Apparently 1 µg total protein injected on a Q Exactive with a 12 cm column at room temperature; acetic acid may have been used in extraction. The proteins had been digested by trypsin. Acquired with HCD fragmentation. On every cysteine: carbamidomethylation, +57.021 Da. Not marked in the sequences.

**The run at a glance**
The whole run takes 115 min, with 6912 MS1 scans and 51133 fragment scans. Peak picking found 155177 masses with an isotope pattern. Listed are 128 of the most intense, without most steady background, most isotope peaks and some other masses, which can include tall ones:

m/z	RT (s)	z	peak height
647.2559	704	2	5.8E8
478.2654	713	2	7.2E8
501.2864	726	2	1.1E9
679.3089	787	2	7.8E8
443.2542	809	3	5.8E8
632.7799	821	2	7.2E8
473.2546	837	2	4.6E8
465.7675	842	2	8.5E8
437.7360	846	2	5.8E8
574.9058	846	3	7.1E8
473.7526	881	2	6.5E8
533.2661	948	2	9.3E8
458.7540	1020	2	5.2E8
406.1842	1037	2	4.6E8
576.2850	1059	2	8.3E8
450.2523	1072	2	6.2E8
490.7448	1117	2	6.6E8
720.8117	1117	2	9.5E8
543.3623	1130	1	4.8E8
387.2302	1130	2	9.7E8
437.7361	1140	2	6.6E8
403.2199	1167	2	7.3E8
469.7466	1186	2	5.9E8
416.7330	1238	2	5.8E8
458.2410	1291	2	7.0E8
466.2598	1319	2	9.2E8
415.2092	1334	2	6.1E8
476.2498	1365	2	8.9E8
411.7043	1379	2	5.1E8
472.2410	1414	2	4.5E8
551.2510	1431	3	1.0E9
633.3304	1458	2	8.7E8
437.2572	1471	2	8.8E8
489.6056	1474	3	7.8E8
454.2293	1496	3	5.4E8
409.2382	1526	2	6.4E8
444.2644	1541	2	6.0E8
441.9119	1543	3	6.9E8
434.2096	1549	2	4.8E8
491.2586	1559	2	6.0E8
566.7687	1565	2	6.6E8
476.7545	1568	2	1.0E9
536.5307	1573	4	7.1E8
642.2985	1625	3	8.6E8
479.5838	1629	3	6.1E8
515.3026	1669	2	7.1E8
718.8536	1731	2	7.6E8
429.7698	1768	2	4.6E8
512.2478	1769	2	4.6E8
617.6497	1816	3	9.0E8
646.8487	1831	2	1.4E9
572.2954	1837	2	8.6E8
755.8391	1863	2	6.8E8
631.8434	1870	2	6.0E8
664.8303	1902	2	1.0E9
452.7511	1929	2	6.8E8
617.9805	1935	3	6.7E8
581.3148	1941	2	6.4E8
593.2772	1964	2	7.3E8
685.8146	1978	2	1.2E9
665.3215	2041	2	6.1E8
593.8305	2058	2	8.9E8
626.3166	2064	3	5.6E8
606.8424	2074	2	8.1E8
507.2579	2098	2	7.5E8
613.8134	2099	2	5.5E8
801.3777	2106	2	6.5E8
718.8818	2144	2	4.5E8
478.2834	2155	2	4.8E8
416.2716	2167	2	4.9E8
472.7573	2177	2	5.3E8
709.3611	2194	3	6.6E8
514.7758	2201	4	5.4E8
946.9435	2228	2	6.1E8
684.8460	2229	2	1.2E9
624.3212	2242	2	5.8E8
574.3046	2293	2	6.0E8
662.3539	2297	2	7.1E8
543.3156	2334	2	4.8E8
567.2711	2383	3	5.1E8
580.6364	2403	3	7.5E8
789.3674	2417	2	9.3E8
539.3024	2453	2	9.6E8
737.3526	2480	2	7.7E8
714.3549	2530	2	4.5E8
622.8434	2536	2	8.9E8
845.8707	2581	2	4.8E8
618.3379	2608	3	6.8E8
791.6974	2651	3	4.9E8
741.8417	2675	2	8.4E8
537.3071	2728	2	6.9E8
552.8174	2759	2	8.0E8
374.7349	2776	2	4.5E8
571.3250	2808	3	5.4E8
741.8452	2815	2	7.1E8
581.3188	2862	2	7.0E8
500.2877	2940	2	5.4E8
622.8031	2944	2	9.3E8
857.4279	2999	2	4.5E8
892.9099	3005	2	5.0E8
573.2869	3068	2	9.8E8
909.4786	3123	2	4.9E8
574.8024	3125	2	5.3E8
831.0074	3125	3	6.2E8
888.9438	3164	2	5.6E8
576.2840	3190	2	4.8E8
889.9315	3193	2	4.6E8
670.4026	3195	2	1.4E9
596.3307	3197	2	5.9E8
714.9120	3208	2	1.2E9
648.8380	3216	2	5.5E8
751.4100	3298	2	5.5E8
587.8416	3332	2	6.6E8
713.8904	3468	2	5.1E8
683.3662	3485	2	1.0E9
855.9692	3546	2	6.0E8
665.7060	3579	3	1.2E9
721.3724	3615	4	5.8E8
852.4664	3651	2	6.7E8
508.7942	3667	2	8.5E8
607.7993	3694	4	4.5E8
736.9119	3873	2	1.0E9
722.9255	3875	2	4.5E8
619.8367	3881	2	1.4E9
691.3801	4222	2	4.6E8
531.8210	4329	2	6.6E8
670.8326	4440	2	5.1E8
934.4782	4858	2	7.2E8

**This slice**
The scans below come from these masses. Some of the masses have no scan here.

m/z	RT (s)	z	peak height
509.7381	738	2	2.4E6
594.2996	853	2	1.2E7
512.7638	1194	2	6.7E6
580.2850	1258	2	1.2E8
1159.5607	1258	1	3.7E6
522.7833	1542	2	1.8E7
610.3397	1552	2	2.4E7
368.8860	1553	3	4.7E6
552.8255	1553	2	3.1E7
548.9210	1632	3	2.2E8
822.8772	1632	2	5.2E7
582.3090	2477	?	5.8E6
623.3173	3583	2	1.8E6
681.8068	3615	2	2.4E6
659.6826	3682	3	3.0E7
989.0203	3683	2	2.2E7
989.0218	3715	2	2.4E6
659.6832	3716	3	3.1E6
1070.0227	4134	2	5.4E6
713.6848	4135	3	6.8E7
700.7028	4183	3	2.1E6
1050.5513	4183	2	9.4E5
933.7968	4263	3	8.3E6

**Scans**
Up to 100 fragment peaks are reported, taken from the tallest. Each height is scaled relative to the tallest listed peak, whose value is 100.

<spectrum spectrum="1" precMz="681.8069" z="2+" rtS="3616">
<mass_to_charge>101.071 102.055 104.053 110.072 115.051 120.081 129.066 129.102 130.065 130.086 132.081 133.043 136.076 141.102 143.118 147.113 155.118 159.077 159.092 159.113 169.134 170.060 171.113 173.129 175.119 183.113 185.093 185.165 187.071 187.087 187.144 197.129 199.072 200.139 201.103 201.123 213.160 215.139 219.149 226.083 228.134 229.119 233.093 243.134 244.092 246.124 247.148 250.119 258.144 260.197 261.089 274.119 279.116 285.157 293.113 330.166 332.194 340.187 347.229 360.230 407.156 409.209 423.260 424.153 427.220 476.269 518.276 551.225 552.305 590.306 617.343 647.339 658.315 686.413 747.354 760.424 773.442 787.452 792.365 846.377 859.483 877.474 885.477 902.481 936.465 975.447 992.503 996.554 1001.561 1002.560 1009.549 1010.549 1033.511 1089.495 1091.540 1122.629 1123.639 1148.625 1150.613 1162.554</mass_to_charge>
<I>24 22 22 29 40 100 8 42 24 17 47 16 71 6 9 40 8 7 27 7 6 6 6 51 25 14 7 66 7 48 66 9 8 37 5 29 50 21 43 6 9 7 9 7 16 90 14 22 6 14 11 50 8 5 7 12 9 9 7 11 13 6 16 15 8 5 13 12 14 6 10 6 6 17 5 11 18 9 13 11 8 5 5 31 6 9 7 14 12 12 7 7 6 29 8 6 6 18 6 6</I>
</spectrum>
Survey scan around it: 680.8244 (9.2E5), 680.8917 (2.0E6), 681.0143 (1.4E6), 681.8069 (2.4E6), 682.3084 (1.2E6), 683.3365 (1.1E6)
What it could be:
1. SWNEYMEYLK (99%)
Assigned peaks:
* 246.124 = a2+
* 136.076 = imm Y
* 274.119 = b2+
* 129.102 = y1-H2O+
* 147.113 = y1+
* 1089.495 = y8+
* 159.092 = imm W
* 102.055 = imm E
* 104.053 = imm M
* 130.086 = y1-NH3+
* 423.260 = y3+
* 424.153 = int. EYM
* 260.197 = y2+
* 552.305 = y4+
* 407.156 = int. NEY
* 975.447 = y7+

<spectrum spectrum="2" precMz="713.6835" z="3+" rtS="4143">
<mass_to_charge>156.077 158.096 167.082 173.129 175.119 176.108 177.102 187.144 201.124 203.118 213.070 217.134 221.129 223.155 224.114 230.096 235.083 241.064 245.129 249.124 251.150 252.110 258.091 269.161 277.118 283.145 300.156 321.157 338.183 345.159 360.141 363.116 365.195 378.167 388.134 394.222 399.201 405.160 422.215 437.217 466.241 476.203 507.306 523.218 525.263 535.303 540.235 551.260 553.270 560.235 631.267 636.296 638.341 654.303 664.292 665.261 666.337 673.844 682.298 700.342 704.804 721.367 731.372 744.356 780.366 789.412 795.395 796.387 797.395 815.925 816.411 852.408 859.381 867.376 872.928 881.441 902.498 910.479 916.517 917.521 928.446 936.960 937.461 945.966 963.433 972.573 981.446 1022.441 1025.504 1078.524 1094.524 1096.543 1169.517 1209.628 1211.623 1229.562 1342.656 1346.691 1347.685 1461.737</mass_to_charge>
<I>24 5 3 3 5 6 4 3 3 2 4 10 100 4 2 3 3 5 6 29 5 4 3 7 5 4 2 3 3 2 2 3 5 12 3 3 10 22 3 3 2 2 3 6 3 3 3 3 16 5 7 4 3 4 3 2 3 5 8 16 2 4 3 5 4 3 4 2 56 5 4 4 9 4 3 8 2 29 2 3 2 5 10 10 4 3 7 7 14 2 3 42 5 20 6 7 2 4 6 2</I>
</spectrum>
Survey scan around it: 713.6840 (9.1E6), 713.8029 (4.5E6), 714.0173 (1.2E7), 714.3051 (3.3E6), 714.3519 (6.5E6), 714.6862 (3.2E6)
What it could be:
1. TFEMGLNHIADLPFSQYR (99%)
Assigned peaks:
* 221.129 = a2+
* 797.395 = y6+
* 1096.543 = y9+
* 249.124 = b2+
* 910.479 = y7+
* 1209.628 = y10+
* 553.270 = y4+
* 700.342 = y5+
* 1025.504 = y8+
* 378.167 = b3+
* 945.966 = y16++
* 217.134 = int. PF-CO
* 399.201 = y6++
* 937.461 = y16-H2O++ 13C
* 881.441 = y15++
* 1229.562 = b11+
* 245.129 = int. PF
* 1347.685 = y11+ 13C
* 175.119 = y1+
* 936.960 = y16-H2O++
* 251.150 = int. HI
* 277.118 = int. FE
* 365.195 = int. LNH
* 673.844 = y11++
* 815.925 = y14++
* 252.110 = int. NH
* 1346.691 = y11+
* 780.366 = y6-NH3+
* 223.155 = int. HI-CO
* 437.217 = int. HIAD
* 338.183 = y2+
* 872.928 = y15-NH3++
* 422.215 = int. GLNH
* 321.157 = y2-NH3+
* 466.241 = y3+
* 1342.656 = b12+
* 224.114 = int. NH-CO
* 1078.524 = y9-H2O+
* 300.156 = int. IAD

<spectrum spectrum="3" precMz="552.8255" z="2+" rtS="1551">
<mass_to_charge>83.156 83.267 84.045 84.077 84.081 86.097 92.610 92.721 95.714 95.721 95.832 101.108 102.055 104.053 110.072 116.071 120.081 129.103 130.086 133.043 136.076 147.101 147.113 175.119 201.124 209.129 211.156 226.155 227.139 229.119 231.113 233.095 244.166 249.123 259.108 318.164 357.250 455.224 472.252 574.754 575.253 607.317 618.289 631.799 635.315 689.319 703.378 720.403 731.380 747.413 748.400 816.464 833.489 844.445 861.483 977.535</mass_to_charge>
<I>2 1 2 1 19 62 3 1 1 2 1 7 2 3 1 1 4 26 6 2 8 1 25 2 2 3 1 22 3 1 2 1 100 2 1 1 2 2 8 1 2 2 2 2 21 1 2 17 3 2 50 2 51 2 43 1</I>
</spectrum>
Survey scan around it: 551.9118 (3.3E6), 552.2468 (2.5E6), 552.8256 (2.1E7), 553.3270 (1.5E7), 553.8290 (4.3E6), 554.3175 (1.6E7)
What it could be:
1. RVSEYLIPK (99%)
Assigned peaks:
* 244.166 = y2+
* 86.097 = imm L/I
* 833.489 = a7+
* 748.400 = b6+
* 861.483 = b7+
* 129.103 = y1-H2O+
* 147.113 = y1+
* 226.155 = y2-H2O+
* 635.315 = b5+
* 84.081 = imm K-NH3
* 720.403 = a6+
* 136.076 = imm Y
* 472.252 = b4+
* 101.108 = imm K
* 130.086 = y1-NH3+
* 227.139 = y2-NH3+
* 731.380 = b6-NH3+
* 84.045 = imm E-H2O
* 618.289 = b5-NH3+
* 357.250 = y3+
* 102.055 = imm E
* 455.224 = b4-NH3+
* 607.317 = a5+
* 318.164 = b5++

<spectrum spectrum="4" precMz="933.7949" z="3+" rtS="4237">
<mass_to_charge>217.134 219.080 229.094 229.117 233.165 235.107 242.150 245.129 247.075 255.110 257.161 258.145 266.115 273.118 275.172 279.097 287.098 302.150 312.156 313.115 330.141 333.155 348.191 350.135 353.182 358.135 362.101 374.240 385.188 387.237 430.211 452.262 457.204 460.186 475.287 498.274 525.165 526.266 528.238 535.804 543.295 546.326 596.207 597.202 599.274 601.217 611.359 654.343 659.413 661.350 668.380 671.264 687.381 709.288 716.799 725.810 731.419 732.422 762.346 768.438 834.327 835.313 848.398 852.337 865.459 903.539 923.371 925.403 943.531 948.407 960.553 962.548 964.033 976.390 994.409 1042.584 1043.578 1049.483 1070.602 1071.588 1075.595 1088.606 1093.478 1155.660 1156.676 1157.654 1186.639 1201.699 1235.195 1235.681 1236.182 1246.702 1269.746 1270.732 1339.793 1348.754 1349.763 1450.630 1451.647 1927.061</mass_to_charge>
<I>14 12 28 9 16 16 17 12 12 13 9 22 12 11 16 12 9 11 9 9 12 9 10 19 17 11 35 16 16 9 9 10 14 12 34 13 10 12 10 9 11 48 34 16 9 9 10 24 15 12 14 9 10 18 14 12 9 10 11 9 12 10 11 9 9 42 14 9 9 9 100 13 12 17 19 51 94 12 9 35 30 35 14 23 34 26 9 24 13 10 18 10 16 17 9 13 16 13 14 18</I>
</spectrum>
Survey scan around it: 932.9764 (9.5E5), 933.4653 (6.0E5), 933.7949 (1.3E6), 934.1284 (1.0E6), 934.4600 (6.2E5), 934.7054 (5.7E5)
What it could be: unidentified
Some peaks fit a peptide that may have been co-isolated: NGTETDAYAAVGDNAFLQGPFIATVQK (3+, m/z 933.46): b3+ 273.118, y2+ 275.172, y3+ 374.240, y4+ 475.287, y5+ 546.326, y6+ 659.413, b8+ 852.337, b9+ 923.371, y9+ 960.553, b10+ 994.409, y10+ 1088.606, b11+ 1093.478, y11+ 1201.699, y12+ 1348.754

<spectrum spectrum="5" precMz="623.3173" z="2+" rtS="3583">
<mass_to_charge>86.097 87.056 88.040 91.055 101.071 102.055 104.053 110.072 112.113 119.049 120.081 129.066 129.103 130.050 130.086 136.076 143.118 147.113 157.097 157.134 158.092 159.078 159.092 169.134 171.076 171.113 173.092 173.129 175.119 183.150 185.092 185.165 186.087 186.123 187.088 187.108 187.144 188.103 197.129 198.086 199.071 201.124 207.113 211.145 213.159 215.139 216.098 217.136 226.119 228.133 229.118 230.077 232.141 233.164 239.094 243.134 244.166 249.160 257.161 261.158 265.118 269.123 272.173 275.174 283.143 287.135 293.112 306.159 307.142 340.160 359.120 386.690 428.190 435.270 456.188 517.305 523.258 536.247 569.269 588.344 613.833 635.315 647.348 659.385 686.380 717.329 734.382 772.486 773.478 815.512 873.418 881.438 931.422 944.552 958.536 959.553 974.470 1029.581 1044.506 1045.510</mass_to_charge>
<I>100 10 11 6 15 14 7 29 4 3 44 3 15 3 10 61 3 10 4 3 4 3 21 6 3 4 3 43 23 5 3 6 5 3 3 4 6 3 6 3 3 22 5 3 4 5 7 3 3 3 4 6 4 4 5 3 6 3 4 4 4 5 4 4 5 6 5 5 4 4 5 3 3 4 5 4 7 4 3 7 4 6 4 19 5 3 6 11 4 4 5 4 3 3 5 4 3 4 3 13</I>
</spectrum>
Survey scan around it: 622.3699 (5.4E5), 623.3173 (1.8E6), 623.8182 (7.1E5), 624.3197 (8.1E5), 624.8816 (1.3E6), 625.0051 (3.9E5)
What it could be:
1. TVATTHVTEMR (95%)
Assigned peaks:
* 173.129 = a2+
* 110.072 = imm H
* 175.119 = y1+
* 201.124 = b2+
* 102.055 = imm E
* 1045.510 = y9+
* 104.053 = imm M
* 523.258 = y9++
* 244.166 = a3+
* 635.315 = y5+
* 873.418 = y7+
* 306.159 = y2+
* 536.247 = y4+
* 340.160 = int. TTH
* 158.092 = y1-NH3+
* 386.690 = y6++
* 974.470 = y8+

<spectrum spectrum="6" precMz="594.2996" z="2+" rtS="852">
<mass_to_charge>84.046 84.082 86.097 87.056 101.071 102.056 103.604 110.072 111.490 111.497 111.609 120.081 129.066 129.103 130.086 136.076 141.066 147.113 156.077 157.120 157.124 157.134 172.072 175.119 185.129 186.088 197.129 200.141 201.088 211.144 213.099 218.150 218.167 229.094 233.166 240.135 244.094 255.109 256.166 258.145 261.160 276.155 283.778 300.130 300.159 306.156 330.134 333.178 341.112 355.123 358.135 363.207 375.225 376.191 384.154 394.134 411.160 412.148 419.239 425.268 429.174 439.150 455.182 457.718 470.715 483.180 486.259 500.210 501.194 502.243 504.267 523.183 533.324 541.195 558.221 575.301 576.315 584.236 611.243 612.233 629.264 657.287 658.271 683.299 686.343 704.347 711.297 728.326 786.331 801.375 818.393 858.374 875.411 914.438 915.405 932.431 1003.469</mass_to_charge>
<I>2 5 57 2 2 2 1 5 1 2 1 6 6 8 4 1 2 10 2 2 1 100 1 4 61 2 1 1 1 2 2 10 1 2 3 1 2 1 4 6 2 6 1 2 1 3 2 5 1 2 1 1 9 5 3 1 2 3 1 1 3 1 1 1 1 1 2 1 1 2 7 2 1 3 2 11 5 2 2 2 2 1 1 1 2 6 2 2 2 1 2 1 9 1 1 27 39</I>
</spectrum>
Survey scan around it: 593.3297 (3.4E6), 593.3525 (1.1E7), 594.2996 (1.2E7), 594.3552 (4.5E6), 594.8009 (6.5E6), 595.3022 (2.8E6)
What it could be:
1. ALAGGNEAEVEK (99%)
Assigned peaks:
* 157.134 = a2+
* 185.129 = b2+
* 86.097 = imm L/I
* 1003.469 = y10+
* 932.431 = y9+
* 575.301 = y5+
* 147.113 = y1+
* 375.225 = y3+
* 875.411 = y8+
* 129.103 = y1-H2O+
* 504.267 = y4+
* 258.145 = y2-H2O+
* 129.066 = int. AG
* 276.155 = y2+
* 704.347 = y6+
* 84.082 = imm K-NH3
* 130.086 = y1-NH3+
* 256.166 = b3+
* 101.071 = int. AG-CO
* 818.393 = y7+
* 84.046 = imm E-H2O
* 102.056 = imm E
* 186.088 = int. AGG
* 229.094 = int. GGN
* 244.094 = int. NE
* 686.343 = y6-H2O+
* 300.130 = int. AGGN
* 502.243 = y10++
* 87.056 = imm N
* 486.259 = y4-H2O+
* 358.135 = int. GGNE
* 915.405 = y9-NH3+
* 172.072 = int. GN
* 201.088 = int. EA
* 457.718 = y9-H2O++

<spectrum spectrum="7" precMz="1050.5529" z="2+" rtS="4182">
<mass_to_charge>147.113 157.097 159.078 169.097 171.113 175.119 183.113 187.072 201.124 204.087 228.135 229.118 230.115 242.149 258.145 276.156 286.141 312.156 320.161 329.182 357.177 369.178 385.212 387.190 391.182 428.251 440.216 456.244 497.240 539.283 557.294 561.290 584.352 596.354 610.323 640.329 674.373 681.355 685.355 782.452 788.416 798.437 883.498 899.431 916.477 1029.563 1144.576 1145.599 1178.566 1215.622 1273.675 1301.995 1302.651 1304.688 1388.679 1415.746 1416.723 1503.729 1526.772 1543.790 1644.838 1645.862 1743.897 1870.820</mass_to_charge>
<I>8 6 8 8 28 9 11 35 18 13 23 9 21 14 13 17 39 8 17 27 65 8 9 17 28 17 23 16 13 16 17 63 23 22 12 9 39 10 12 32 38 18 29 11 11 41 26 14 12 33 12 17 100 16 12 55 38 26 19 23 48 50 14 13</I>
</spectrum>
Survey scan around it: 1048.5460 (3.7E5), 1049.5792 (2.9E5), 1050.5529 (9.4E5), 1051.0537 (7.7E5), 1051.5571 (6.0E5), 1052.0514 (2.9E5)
What it could be:
1. AVGEVTQLSADLQNLGLDEK (90%)
Assigned peaks:
* 1302.651 = y12+
* 357.177 = b4+
* 561.290 = y5+
* 1415.746 = y13+
* 1644.838 = y15+
* 1029.563 = y9+
* 674.373 = y6+
* 286.141 = int. VGE
* 788.416 = y7+
* 187.072 = int. GE
* 1215.622 = y11+
* 171.113 = b2+
* 391.182 = y3+
* 329.182 = a4+
* 1144.576 = y10+
* 1543.790 = y14+
* 228.135 = b3+
* 230.115 = int. TQ
* 1526.772 = y14-NH3+
* 798.437 = b8+
* 201.124 = int. VT
* 428.251 = a5+
* 276.156 = y2+
* 387.190 = int. GEVT
* 557.294 = b6+
* 456.244 = b5+
* 539.283 = b6-H2O+
* 1743.897 = y16+
* 242.149 = int. QL
* 258.145 = y2-H2O+
* 685.355 = b7+
* 916.477 = y8+
* 183.113 = int. VT-H2O
* 229.118 = int. EV
* 147.113 = y1+
* 159.078 = int. SA
* 157.097 = int. VG

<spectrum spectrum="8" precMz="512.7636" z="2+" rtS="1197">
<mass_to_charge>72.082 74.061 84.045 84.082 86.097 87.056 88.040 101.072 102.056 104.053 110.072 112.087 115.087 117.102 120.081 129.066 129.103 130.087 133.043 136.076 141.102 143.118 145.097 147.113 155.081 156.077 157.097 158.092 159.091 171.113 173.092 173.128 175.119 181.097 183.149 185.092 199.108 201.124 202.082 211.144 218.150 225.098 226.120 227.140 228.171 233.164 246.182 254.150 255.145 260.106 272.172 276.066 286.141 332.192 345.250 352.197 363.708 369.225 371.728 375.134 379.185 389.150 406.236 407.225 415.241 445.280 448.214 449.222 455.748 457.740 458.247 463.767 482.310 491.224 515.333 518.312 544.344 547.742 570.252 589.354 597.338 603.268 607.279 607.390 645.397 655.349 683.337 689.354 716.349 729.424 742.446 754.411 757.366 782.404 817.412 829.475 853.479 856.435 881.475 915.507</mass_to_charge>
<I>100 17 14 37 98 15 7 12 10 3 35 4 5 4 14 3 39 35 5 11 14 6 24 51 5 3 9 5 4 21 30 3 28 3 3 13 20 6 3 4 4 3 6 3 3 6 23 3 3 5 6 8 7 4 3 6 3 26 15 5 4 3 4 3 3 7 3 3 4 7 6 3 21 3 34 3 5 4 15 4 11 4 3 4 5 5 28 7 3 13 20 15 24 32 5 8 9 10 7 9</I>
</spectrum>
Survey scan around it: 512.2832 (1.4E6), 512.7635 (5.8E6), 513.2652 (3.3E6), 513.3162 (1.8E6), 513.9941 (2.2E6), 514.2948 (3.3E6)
What it could be: unidentified

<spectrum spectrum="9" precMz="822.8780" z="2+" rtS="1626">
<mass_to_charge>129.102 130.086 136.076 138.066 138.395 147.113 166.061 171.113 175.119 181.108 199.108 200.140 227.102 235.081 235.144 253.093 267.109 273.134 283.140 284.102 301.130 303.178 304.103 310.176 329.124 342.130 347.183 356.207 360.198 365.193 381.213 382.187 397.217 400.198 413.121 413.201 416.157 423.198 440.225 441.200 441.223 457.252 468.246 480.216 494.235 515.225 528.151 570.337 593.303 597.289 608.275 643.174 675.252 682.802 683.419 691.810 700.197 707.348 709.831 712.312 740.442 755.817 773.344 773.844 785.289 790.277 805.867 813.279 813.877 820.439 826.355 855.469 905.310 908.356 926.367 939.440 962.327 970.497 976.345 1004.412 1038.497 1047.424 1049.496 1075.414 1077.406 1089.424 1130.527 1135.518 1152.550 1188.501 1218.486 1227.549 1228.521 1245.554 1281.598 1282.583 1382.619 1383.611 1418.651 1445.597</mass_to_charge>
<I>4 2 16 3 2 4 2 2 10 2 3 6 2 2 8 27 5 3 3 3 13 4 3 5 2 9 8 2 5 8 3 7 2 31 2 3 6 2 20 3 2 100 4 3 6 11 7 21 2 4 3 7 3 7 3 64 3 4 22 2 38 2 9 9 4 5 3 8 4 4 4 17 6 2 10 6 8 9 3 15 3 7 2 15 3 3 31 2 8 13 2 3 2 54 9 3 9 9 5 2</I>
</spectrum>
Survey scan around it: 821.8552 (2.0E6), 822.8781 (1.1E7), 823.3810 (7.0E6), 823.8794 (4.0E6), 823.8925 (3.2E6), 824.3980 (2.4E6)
What it could be:
1. VYHDCDDGIIPGQR (99%)
Assigned peaks:
* 457.252 = y4+
* 691.810 = y12++
* 1245.554 = y11+
* 740.442 = y7+
* 1130.527 = y10+
* 400.198 = b3+
* 253.093 = int. HD
* 570.337 = y5+
* 440.225 = y4-NH3+
* 855.469 = y8+
* 136.076 = imm Y
* 1075.414 = b9+
* 301.130 = int. YH
* 1188.501 = b10+
* 515.225 = b4+
* 175.119 = y1+
* 970.497 = y9+
* 1383.611 = y12+ 13C
* 773.844 = y13++ 13C
* 1382.619 = y12+
* 773.344 = y13++
* 235.144 = a2+
* 962.327 = b8+
* 382.187 = b3-H2O+
* 1047.424 = a9+
* 682.802 = y12-H2O++
* 528.151 = int. HDCD
* 416.157 = int. YHD
* 905.310 = b7+
* 360.198 = y3+
* 790.277 = b6+
* 813.877 = precursor-H2O++
* 303.178 = y2+
* 273.134 = int. YH-CO
* 683.419 = y6+
* 283.140 = int. PGQ
* 675.252 = b5+
* 1227.549 = y11-H2O+
* 1228.521 = y11-NH3+
* 171.113 = int. GI
Another precursor seems to contribute: NIHENVLNDESAYK (2+, m/z 823.40): y1+ 147.113, y2+ 310.176, b3+ 365.193, y3+ 381.213, y4+ 468.246, b4+ 494.235, y5+ 597.289, b5+ 608.275, b6+ 707.348, y6+ 712.312, y7+ 826.355, y8+ 939.440, b9+ 1049.496, y10+ 1152.550, y11+ 1281.598, y12+ 1418.651

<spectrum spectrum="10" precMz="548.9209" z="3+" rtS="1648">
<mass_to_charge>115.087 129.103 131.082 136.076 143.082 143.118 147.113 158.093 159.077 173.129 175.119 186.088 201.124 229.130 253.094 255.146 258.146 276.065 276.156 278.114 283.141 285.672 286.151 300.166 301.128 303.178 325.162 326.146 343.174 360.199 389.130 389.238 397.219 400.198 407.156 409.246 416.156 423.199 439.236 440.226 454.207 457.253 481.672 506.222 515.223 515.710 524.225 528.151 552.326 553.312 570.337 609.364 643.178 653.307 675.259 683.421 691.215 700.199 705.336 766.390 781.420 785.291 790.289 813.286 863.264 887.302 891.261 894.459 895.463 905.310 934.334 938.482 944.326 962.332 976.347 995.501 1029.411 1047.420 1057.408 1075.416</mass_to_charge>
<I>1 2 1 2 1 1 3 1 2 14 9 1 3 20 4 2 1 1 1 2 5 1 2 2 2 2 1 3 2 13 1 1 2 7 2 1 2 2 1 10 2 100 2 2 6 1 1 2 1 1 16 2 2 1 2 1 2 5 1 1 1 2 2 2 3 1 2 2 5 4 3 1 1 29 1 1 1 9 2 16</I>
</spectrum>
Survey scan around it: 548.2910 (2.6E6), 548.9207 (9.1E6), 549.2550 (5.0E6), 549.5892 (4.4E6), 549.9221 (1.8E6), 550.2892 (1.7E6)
The same neutral mass as scan 9, in a different charge state and at about the same time. Recurring here: that scan's b8+, b9+, y1+, y2+, y3+, y4+, y5+ and y6+.
What it could be:
1. VYHDCDDGIIPGQR (99%)
Assigned peaks:
* 457.253 = y4+
* 962.332 = b8+
* 229.130 = y4++
* 570.337 = y5+
* 1075.416 = b9+
* 360.199 = y3+
* 440.226 = y4-NH3+
* 1047.420 = a9+
* 175.119 = y1+
* 400.198 = b3+
* 515.223 = b4+
* 283.141 = int. PGQ
* 253.094 = int. HD
* 905.310 = b7+
* 934.334 = a8+
* 790.289 = b6+
* 136.076 = imm Y
* 301.128 = int. YH
* 675.259 = b5+
* 528.151 = int. HDCD
* 416.156 = int. YHD
* 303.178 = y2+
* 343.174 = y3-NH3+
* 1057.408 = b9-H2O+
* 481.672 = b8++
* 286.151 = y2-NH3+
* 186.088 = int. GQ
* 944.326 = b8-H2O+
* 285.672 = y5++
* 158.093 = y1-NH3+
* 276.065 = int. DC
* 887.302 = b7-H2O+
* 553.312 = y5-NH3+
* 683.421 = y6+

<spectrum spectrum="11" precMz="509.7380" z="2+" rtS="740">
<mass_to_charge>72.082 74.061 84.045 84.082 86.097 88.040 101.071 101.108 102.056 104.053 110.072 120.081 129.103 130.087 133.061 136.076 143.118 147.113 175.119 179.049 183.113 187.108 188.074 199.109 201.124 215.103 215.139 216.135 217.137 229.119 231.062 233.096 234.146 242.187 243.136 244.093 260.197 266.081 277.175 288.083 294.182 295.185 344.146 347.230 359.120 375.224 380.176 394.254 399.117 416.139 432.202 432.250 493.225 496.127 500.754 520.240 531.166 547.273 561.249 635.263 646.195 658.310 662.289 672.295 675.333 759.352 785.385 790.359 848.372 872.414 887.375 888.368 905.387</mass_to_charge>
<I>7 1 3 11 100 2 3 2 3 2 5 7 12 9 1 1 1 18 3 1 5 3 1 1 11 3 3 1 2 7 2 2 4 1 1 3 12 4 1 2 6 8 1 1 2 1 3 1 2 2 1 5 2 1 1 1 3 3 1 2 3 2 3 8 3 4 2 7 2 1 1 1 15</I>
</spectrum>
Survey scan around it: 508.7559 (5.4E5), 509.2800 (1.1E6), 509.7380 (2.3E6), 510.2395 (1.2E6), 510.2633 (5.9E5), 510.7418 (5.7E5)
What it could be:
1. IDDQDGDIK (99%)
Assigned peaks:
* 86.097 = imm L/I
* 147.113 = y1+
* 905.387 = y8+
* 129.103 = y1-H2O+
* 260.197 = y2+
* 201.124 = a2+
* 84.082 = imm K-NH3
* 130.087 = y1-NH3+
* 790.359 = y7+
* 229.119 = b2+
* 432.250 = y4+
* 547.273 = y5+
* 675.333 = y6+
* 101.071 = imm Q
* 84.045 = imm Q-NH3
* 244.093 = int. DQ
* 658.310 = y6-NH3+
* 359.120 = int. DDQ
* 416.139 = int. DQDG
* 288.083 = int. DGD
* 101.108 = imm K
* 88.040 = imm D
* 231.062 = int. DD
* 888.368 = y8-NH3+
* 375.224 = y3+
* 344.146 = b3+
* 242.187 = y2-H2O+
* 887.375 = y8-H2O+

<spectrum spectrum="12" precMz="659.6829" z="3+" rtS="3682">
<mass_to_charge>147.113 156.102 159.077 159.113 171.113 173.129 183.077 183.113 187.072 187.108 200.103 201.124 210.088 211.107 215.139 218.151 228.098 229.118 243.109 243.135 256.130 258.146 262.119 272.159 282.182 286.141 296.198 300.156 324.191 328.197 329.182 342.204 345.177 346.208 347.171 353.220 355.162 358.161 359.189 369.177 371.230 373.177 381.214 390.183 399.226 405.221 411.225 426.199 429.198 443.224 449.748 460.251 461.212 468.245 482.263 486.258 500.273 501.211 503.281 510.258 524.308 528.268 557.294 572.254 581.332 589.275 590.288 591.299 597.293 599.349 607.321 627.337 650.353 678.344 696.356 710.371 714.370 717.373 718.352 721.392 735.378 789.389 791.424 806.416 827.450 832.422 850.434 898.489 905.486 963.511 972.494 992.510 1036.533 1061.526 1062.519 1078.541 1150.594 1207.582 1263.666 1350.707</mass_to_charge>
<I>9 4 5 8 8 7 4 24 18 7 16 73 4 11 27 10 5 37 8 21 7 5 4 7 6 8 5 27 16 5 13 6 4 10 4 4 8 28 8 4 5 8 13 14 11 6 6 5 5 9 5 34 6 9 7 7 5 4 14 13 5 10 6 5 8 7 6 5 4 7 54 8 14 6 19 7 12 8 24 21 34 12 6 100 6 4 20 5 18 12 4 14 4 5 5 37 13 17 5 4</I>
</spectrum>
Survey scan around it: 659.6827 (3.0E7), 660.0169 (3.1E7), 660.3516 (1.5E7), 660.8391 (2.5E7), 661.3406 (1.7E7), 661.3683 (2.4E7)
What it could be:
1. EVLGEVSLASSVAQFNQAK (99%)
Assigned peaks:
* 806.416 = y7+
* 201.124 = a2+
* 607.321 = y5+
* 229.118 = b2+
* 735.378 = y6+
* 460.251 = y4+
* 300.156 = int. LGE
* 718.352 = y6-NH3+
* 696.356 = b7-H2O+
* 905.486 = y8+
* 187.072 = int. GE
* 324.191 = b3-H2O+
* 200.103 = int. AQ
* 992.510 = y9+
* 510.258 = b5-H2O+
* 329.182 = y3-NH3+
* 381.214 = b4-H2O+
* 1150.594 = y11+
* 714.370 = b7+
* 789.389 = y7-NH3+
* 399.226 = b4+
* 211.107 = b2-H2O+
* 218.151 = y2+
* 528.268 = b5+
* 346.208 = y3+
* 147.113 = y1+
* 443.224 = y4-NH3+
* 243.109 = int. NQ
* 171.113 = int. LG
* 286.141 = int. GEV
* 627.337 = b6+
* 159.113 = int. VS-CO
* 272.159 = int. SLA
* 187.108 = int. VS
* 827.450 = b8+
* 461.212 = int. AQFN
* 590.288 = y5-NH3+
* 342.204 = b3+
* 898.489 = b9+
* 1263.666 = y12+
* 258.146 = int. SVA
* 371.230 = a4+
* 1062.519 = y10-NH3+
* 328.197 = y3-H2O+
* 159.077 = int. AS
* 500.273 = a5+
* 1061.526 = y10-H2O+
* 1350.707 = y13+
* 262.119 = int. FN
* 345.177 = int. ASSV
* 347.171 = int. AQF

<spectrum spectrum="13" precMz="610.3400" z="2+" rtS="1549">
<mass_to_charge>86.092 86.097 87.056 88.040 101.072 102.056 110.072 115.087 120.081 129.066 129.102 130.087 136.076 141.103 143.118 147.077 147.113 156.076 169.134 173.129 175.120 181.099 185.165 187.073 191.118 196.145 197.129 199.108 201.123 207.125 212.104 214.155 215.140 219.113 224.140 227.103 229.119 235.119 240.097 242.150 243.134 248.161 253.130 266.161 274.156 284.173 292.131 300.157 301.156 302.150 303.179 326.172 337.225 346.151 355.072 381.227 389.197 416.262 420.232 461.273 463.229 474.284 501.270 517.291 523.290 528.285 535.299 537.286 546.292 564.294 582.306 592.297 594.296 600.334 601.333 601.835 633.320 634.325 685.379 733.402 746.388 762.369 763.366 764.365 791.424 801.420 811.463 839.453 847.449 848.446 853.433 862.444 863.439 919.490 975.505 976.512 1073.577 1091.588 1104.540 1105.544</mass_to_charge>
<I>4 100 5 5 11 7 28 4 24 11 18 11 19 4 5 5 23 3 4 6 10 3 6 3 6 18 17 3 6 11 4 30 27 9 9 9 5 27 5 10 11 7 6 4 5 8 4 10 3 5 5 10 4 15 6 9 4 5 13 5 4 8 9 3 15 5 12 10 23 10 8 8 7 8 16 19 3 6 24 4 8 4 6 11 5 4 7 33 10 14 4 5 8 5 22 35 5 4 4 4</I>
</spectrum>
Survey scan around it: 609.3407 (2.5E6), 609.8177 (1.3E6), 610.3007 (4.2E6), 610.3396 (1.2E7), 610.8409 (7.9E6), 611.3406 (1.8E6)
What it could be: none found

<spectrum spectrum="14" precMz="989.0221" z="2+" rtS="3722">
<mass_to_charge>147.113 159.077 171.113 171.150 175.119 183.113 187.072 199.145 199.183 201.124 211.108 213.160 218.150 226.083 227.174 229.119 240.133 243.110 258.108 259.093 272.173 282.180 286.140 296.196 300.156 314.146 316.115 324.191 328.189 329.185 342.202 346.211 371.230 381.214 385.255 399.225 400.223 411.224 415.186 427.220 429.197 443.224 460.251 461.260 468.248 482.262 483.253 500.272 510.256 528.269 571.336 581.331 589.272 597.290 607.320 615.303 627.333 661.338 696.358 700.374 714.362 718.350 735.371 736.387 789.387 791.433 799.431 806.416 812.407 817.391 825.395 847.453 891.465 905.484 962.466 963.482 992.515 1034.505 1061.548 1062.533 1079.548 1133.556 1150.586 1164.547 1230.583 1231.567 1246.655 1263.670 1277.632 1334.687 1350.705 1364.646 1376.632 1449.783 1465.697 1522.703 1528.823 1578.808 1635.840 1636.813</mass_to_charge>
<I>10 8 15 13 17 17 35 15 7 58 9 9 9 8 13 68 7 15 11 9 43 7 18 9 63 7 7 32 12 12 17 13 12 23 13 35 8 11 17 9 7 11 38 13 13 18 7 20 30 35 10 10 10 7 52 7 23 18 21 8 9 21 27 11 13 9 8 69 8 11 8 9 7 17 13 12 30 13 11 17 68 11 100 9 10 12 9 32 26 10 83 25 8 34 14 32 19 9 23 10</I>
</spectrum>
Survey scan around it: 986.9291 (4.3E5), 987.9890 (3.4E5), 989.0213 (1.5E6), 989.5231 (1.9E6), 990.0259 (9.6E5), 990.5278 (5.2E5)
The same neutral mass as scan 12, at another charge. Recurring here: that scan's y5+, y6+, y7+, y8+, y9+, y11+, y12+ and y13+.
What it could be:
1. EVLGEVSLASSVAQFNQAK (99%)
Assigned peaks:
* 1150.586 = y11+
* 1350.705 = y13+
* 806.416 = y7+
* 1079.548 = y10+
* 229.119 = b2+
* 300.156 = int. LGE
* 201.124 = a2+
* 607.320 = y5+
* 460.251 = y4+
* 399.225 = b4+
* 528.269 = b5+
* 187.072 = int. GE
* 1449.783 = y14+
* 1263.670 = y12+
* 324.191 = b3-H2O+
* 992.515 = y9+
* 510.256 = b5-H2O+
* 735.371 = y6+
* 381.214 = b4-H2O+
* 627.333 = b6+
* 1635.840 = y16+
* 718.350 = y6-NH3+
* 696.358 = b7-H2O+
* 500.272 = a5+
* 286.140 = int. GEV
* 1062.533 = y10-NH3+
* 905.484 = y8+
* 342.202 = b3+
* 243.110 = int. NQ
* 171.113 = int. LG
* 789.387 = y7-NH3+
* 346.211 = y3+
* 371.230 = a4+
* 329.185 = y3-NH3+
* 1061.548 = y10-H2O+
* 1133.556 = y11-NH3+
* 443.224 = y4-NH3+
* 147.113 = y1+
* 714.362 = b7+
* 1246.655 = y12-NH3+
* 218.150 = y2+
* 211.108 = b2-H2O+
* 213.160 = int. VL
* 1578.808 = y15+
* 159.077 = int. AS
* 314.146 = int. NQA

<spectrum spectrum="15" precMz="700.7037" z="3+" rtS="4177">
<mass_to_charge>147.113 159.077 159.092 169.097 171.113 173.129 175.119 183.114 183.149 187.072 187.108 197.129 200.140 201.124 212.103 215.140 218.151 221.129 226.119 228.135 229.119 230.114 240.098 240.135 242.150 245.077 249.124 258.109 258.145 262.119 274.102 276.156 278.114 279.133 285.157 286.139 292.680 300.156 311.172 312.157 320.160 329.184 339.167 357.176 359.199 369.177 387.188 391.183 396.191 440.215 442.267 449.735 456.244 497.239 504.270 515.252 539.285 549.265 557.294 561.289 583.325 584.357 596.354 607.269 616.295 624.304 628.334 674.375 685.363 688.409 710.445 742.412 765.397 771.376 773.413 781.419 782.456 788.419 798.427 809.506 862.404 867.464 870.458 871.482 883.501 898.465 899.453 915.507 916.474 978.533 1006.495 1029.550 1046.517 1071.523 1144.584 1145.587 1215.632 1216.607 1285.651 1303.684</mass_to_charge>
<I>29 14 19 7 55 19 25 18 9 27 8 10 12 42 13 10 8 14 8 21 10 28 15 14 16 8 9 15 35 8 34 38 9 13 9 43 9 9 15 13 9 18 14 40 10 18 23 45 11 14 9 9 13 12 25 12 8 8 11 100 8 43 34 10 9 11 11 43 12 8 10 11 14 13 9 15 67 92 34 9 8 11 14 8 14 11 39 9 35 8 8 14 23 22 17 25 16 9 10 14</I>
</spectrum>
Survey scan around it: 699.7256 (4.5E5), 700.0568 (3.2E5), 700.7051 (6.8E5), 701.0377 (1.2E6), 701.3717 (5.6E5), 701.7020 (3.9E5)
Same neutral mass as scan 7, at another charge and at about the same time. Recurring here: that scan's y3+, y5+, y6+, y7+, y8+, y9+, y10+ and y11+.
What it could be:
1. AVGEVTQLSADLQNLGLDEK (99%)
Assigned peaks:
* 561.289 = y5+
* 788.419 = y7+
* 171.113 = b2+
* 391.183 = y3+
* 674.375 = y6+
* 286.139 = int. VGE
* 201.124 = int. VT
* 357.176 = b4+
* 899.453 = y8-NH3+
* 276.156 = y2+
* 258.145 = y2-H2O+
* 916.474 = y8+
* 798.427 = b8+
* 274.102 = int. SAD
* 147.113 = y1+
* 230.114 = int. TQ
* 187.072 = int. GE
* 504.270 = y4+
* 387.188 = int. GEVT
* 1071.523 = b11+
* 228.135 = b3+
* 173.129 = int. VT-CO
* 183.114 = int. VT-H2O
* 329.184 = a4+
* 1144.584 = y10+
* 242.150 = int. QL
* 1215.632 = y11+
* 781.419 = b8-NH3+
* 1029.550 = y9+
* 339.167 = b4-H2O+
* 159.077 = int. SA
* 771.376 = y7-NH3+
* 456.244 = b5+
* 212.103 = int. TQ-H2O
* 200.140 = a3+
* 685.363 = b7+
* 898.465 = y8-H2O+
* 867.464 = b9-H2O+
* 557.294 = b6+
* 1285.651 = y12-NH3+
* 229.119 = int. EV
* 300.156 = int. ADL
* 442.267 = int. VTQL
* 449.735 = y8-H2O++
* 285.157 = int. NLG
* 539.285 = b6-H2O+
* 245.077 = int. DE

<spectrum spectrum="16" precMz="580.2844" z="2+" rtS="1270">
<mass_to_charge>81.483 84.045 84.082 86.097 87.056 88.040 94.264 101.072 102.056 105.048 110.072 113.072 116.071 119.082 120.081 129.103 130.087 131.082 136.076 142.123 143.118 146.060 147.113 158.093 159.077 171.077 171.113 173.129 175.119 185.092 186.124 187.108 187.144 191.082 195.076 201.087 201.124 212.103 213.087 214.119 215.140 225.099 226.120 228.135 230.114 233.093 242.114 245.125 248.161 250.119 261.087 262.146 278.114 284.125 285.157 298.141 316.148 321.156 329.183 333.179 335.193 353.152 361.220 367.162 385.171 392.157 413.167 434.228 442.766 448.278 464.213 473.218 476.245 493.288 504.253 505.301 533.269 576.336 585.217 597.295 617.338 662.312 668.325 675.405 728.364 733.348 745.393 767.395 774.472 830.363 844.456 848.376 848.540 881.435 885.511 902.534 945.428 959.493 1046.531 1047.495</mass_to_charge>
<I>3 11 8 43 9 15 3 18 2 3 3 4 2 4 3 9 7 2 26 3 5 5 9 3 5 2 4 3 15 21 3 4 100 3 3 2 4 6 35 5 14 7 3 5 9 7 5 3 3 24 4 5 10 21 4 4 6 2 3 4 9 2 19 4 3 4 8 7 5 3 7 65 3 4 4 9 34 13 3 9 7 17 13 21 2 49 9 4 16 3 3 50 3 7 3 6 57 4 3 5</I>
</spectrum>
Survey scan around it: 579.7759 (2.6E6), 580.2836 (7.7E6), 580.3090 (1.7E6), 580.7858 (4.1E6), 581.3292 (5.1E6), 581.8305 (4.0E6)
What it could be:
1. TLPDAEGDVSR (99%)
Assigned peaks:
* 187.144 = a2+
* 473.218 = y9++
* 945.428 = y9+
* 848.376 = y8+
* 733.348 = y7+
* 86.097 = imm L/I
* 213.087 = int. PD
* 533.269 = y5+
* 284.125 = int. PDA
* 185.092 = int. PD-CO
* 361.220 = y3+
* 662.312 = y6+
* 88.040 = imm D
* 175.119 = y1+
* 215.140 = b2+
* 84.045 = imm E-H2O
* 413.167 = int. PDAE
* 464.213 = y9-H2O++
* 187.108 = int. VS
* 830.363 = y8-H2O+
* 245.125 = y2-NH3+
* 585.217 = int. PDAEGD
* 158.093 = y1-NH3+
* 476.245 = y4+
* 102.056 = imm E
* 201.087 = int. AE

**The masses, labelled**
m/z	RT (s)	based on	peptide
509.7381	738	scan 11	IDDQDGDIK
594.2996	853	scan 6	ALAGGNEAEVEK
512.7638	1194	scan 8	not assigned
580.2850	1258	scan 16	TLPDAEGDVSR
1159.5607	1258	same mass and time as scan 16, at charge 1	TLPDAEGDVSR
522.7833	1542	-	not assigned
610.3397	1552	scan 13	not assigned
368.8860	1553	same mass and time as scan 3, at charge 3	RVSEYLIPK
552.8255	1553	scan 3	RVSEYLIPK
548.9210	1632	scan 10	VYHDCDDGIIPGQR
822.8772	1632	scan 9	VYHDCDDGIIPGQR
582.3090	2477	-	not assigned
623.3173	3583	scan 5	TVATTHVTEMR
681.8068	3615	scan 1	SWNEYMEYLK
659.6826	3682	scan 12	EVLGEVSLASSVAQFNQAK
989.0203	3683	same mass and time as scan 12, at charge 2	EVLGEVSLASSVAQFNQAK
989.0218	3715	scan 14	EVLGEVSLASSVAQFNQAK
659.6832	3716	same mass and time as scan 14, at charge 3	EVLGEVSLASSVAQFNQAK
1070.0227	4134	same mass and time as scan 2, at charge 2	TFEMGLNHIADLPFSQYR
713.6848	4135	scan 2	TFEMGLNHIADLPFSQYR
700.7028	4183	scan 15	AVGEVTQLSADLQNLGLDEK
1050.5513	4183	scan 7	AVGEVTQLSADLQNLGLDEK
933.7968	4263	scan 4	not assigned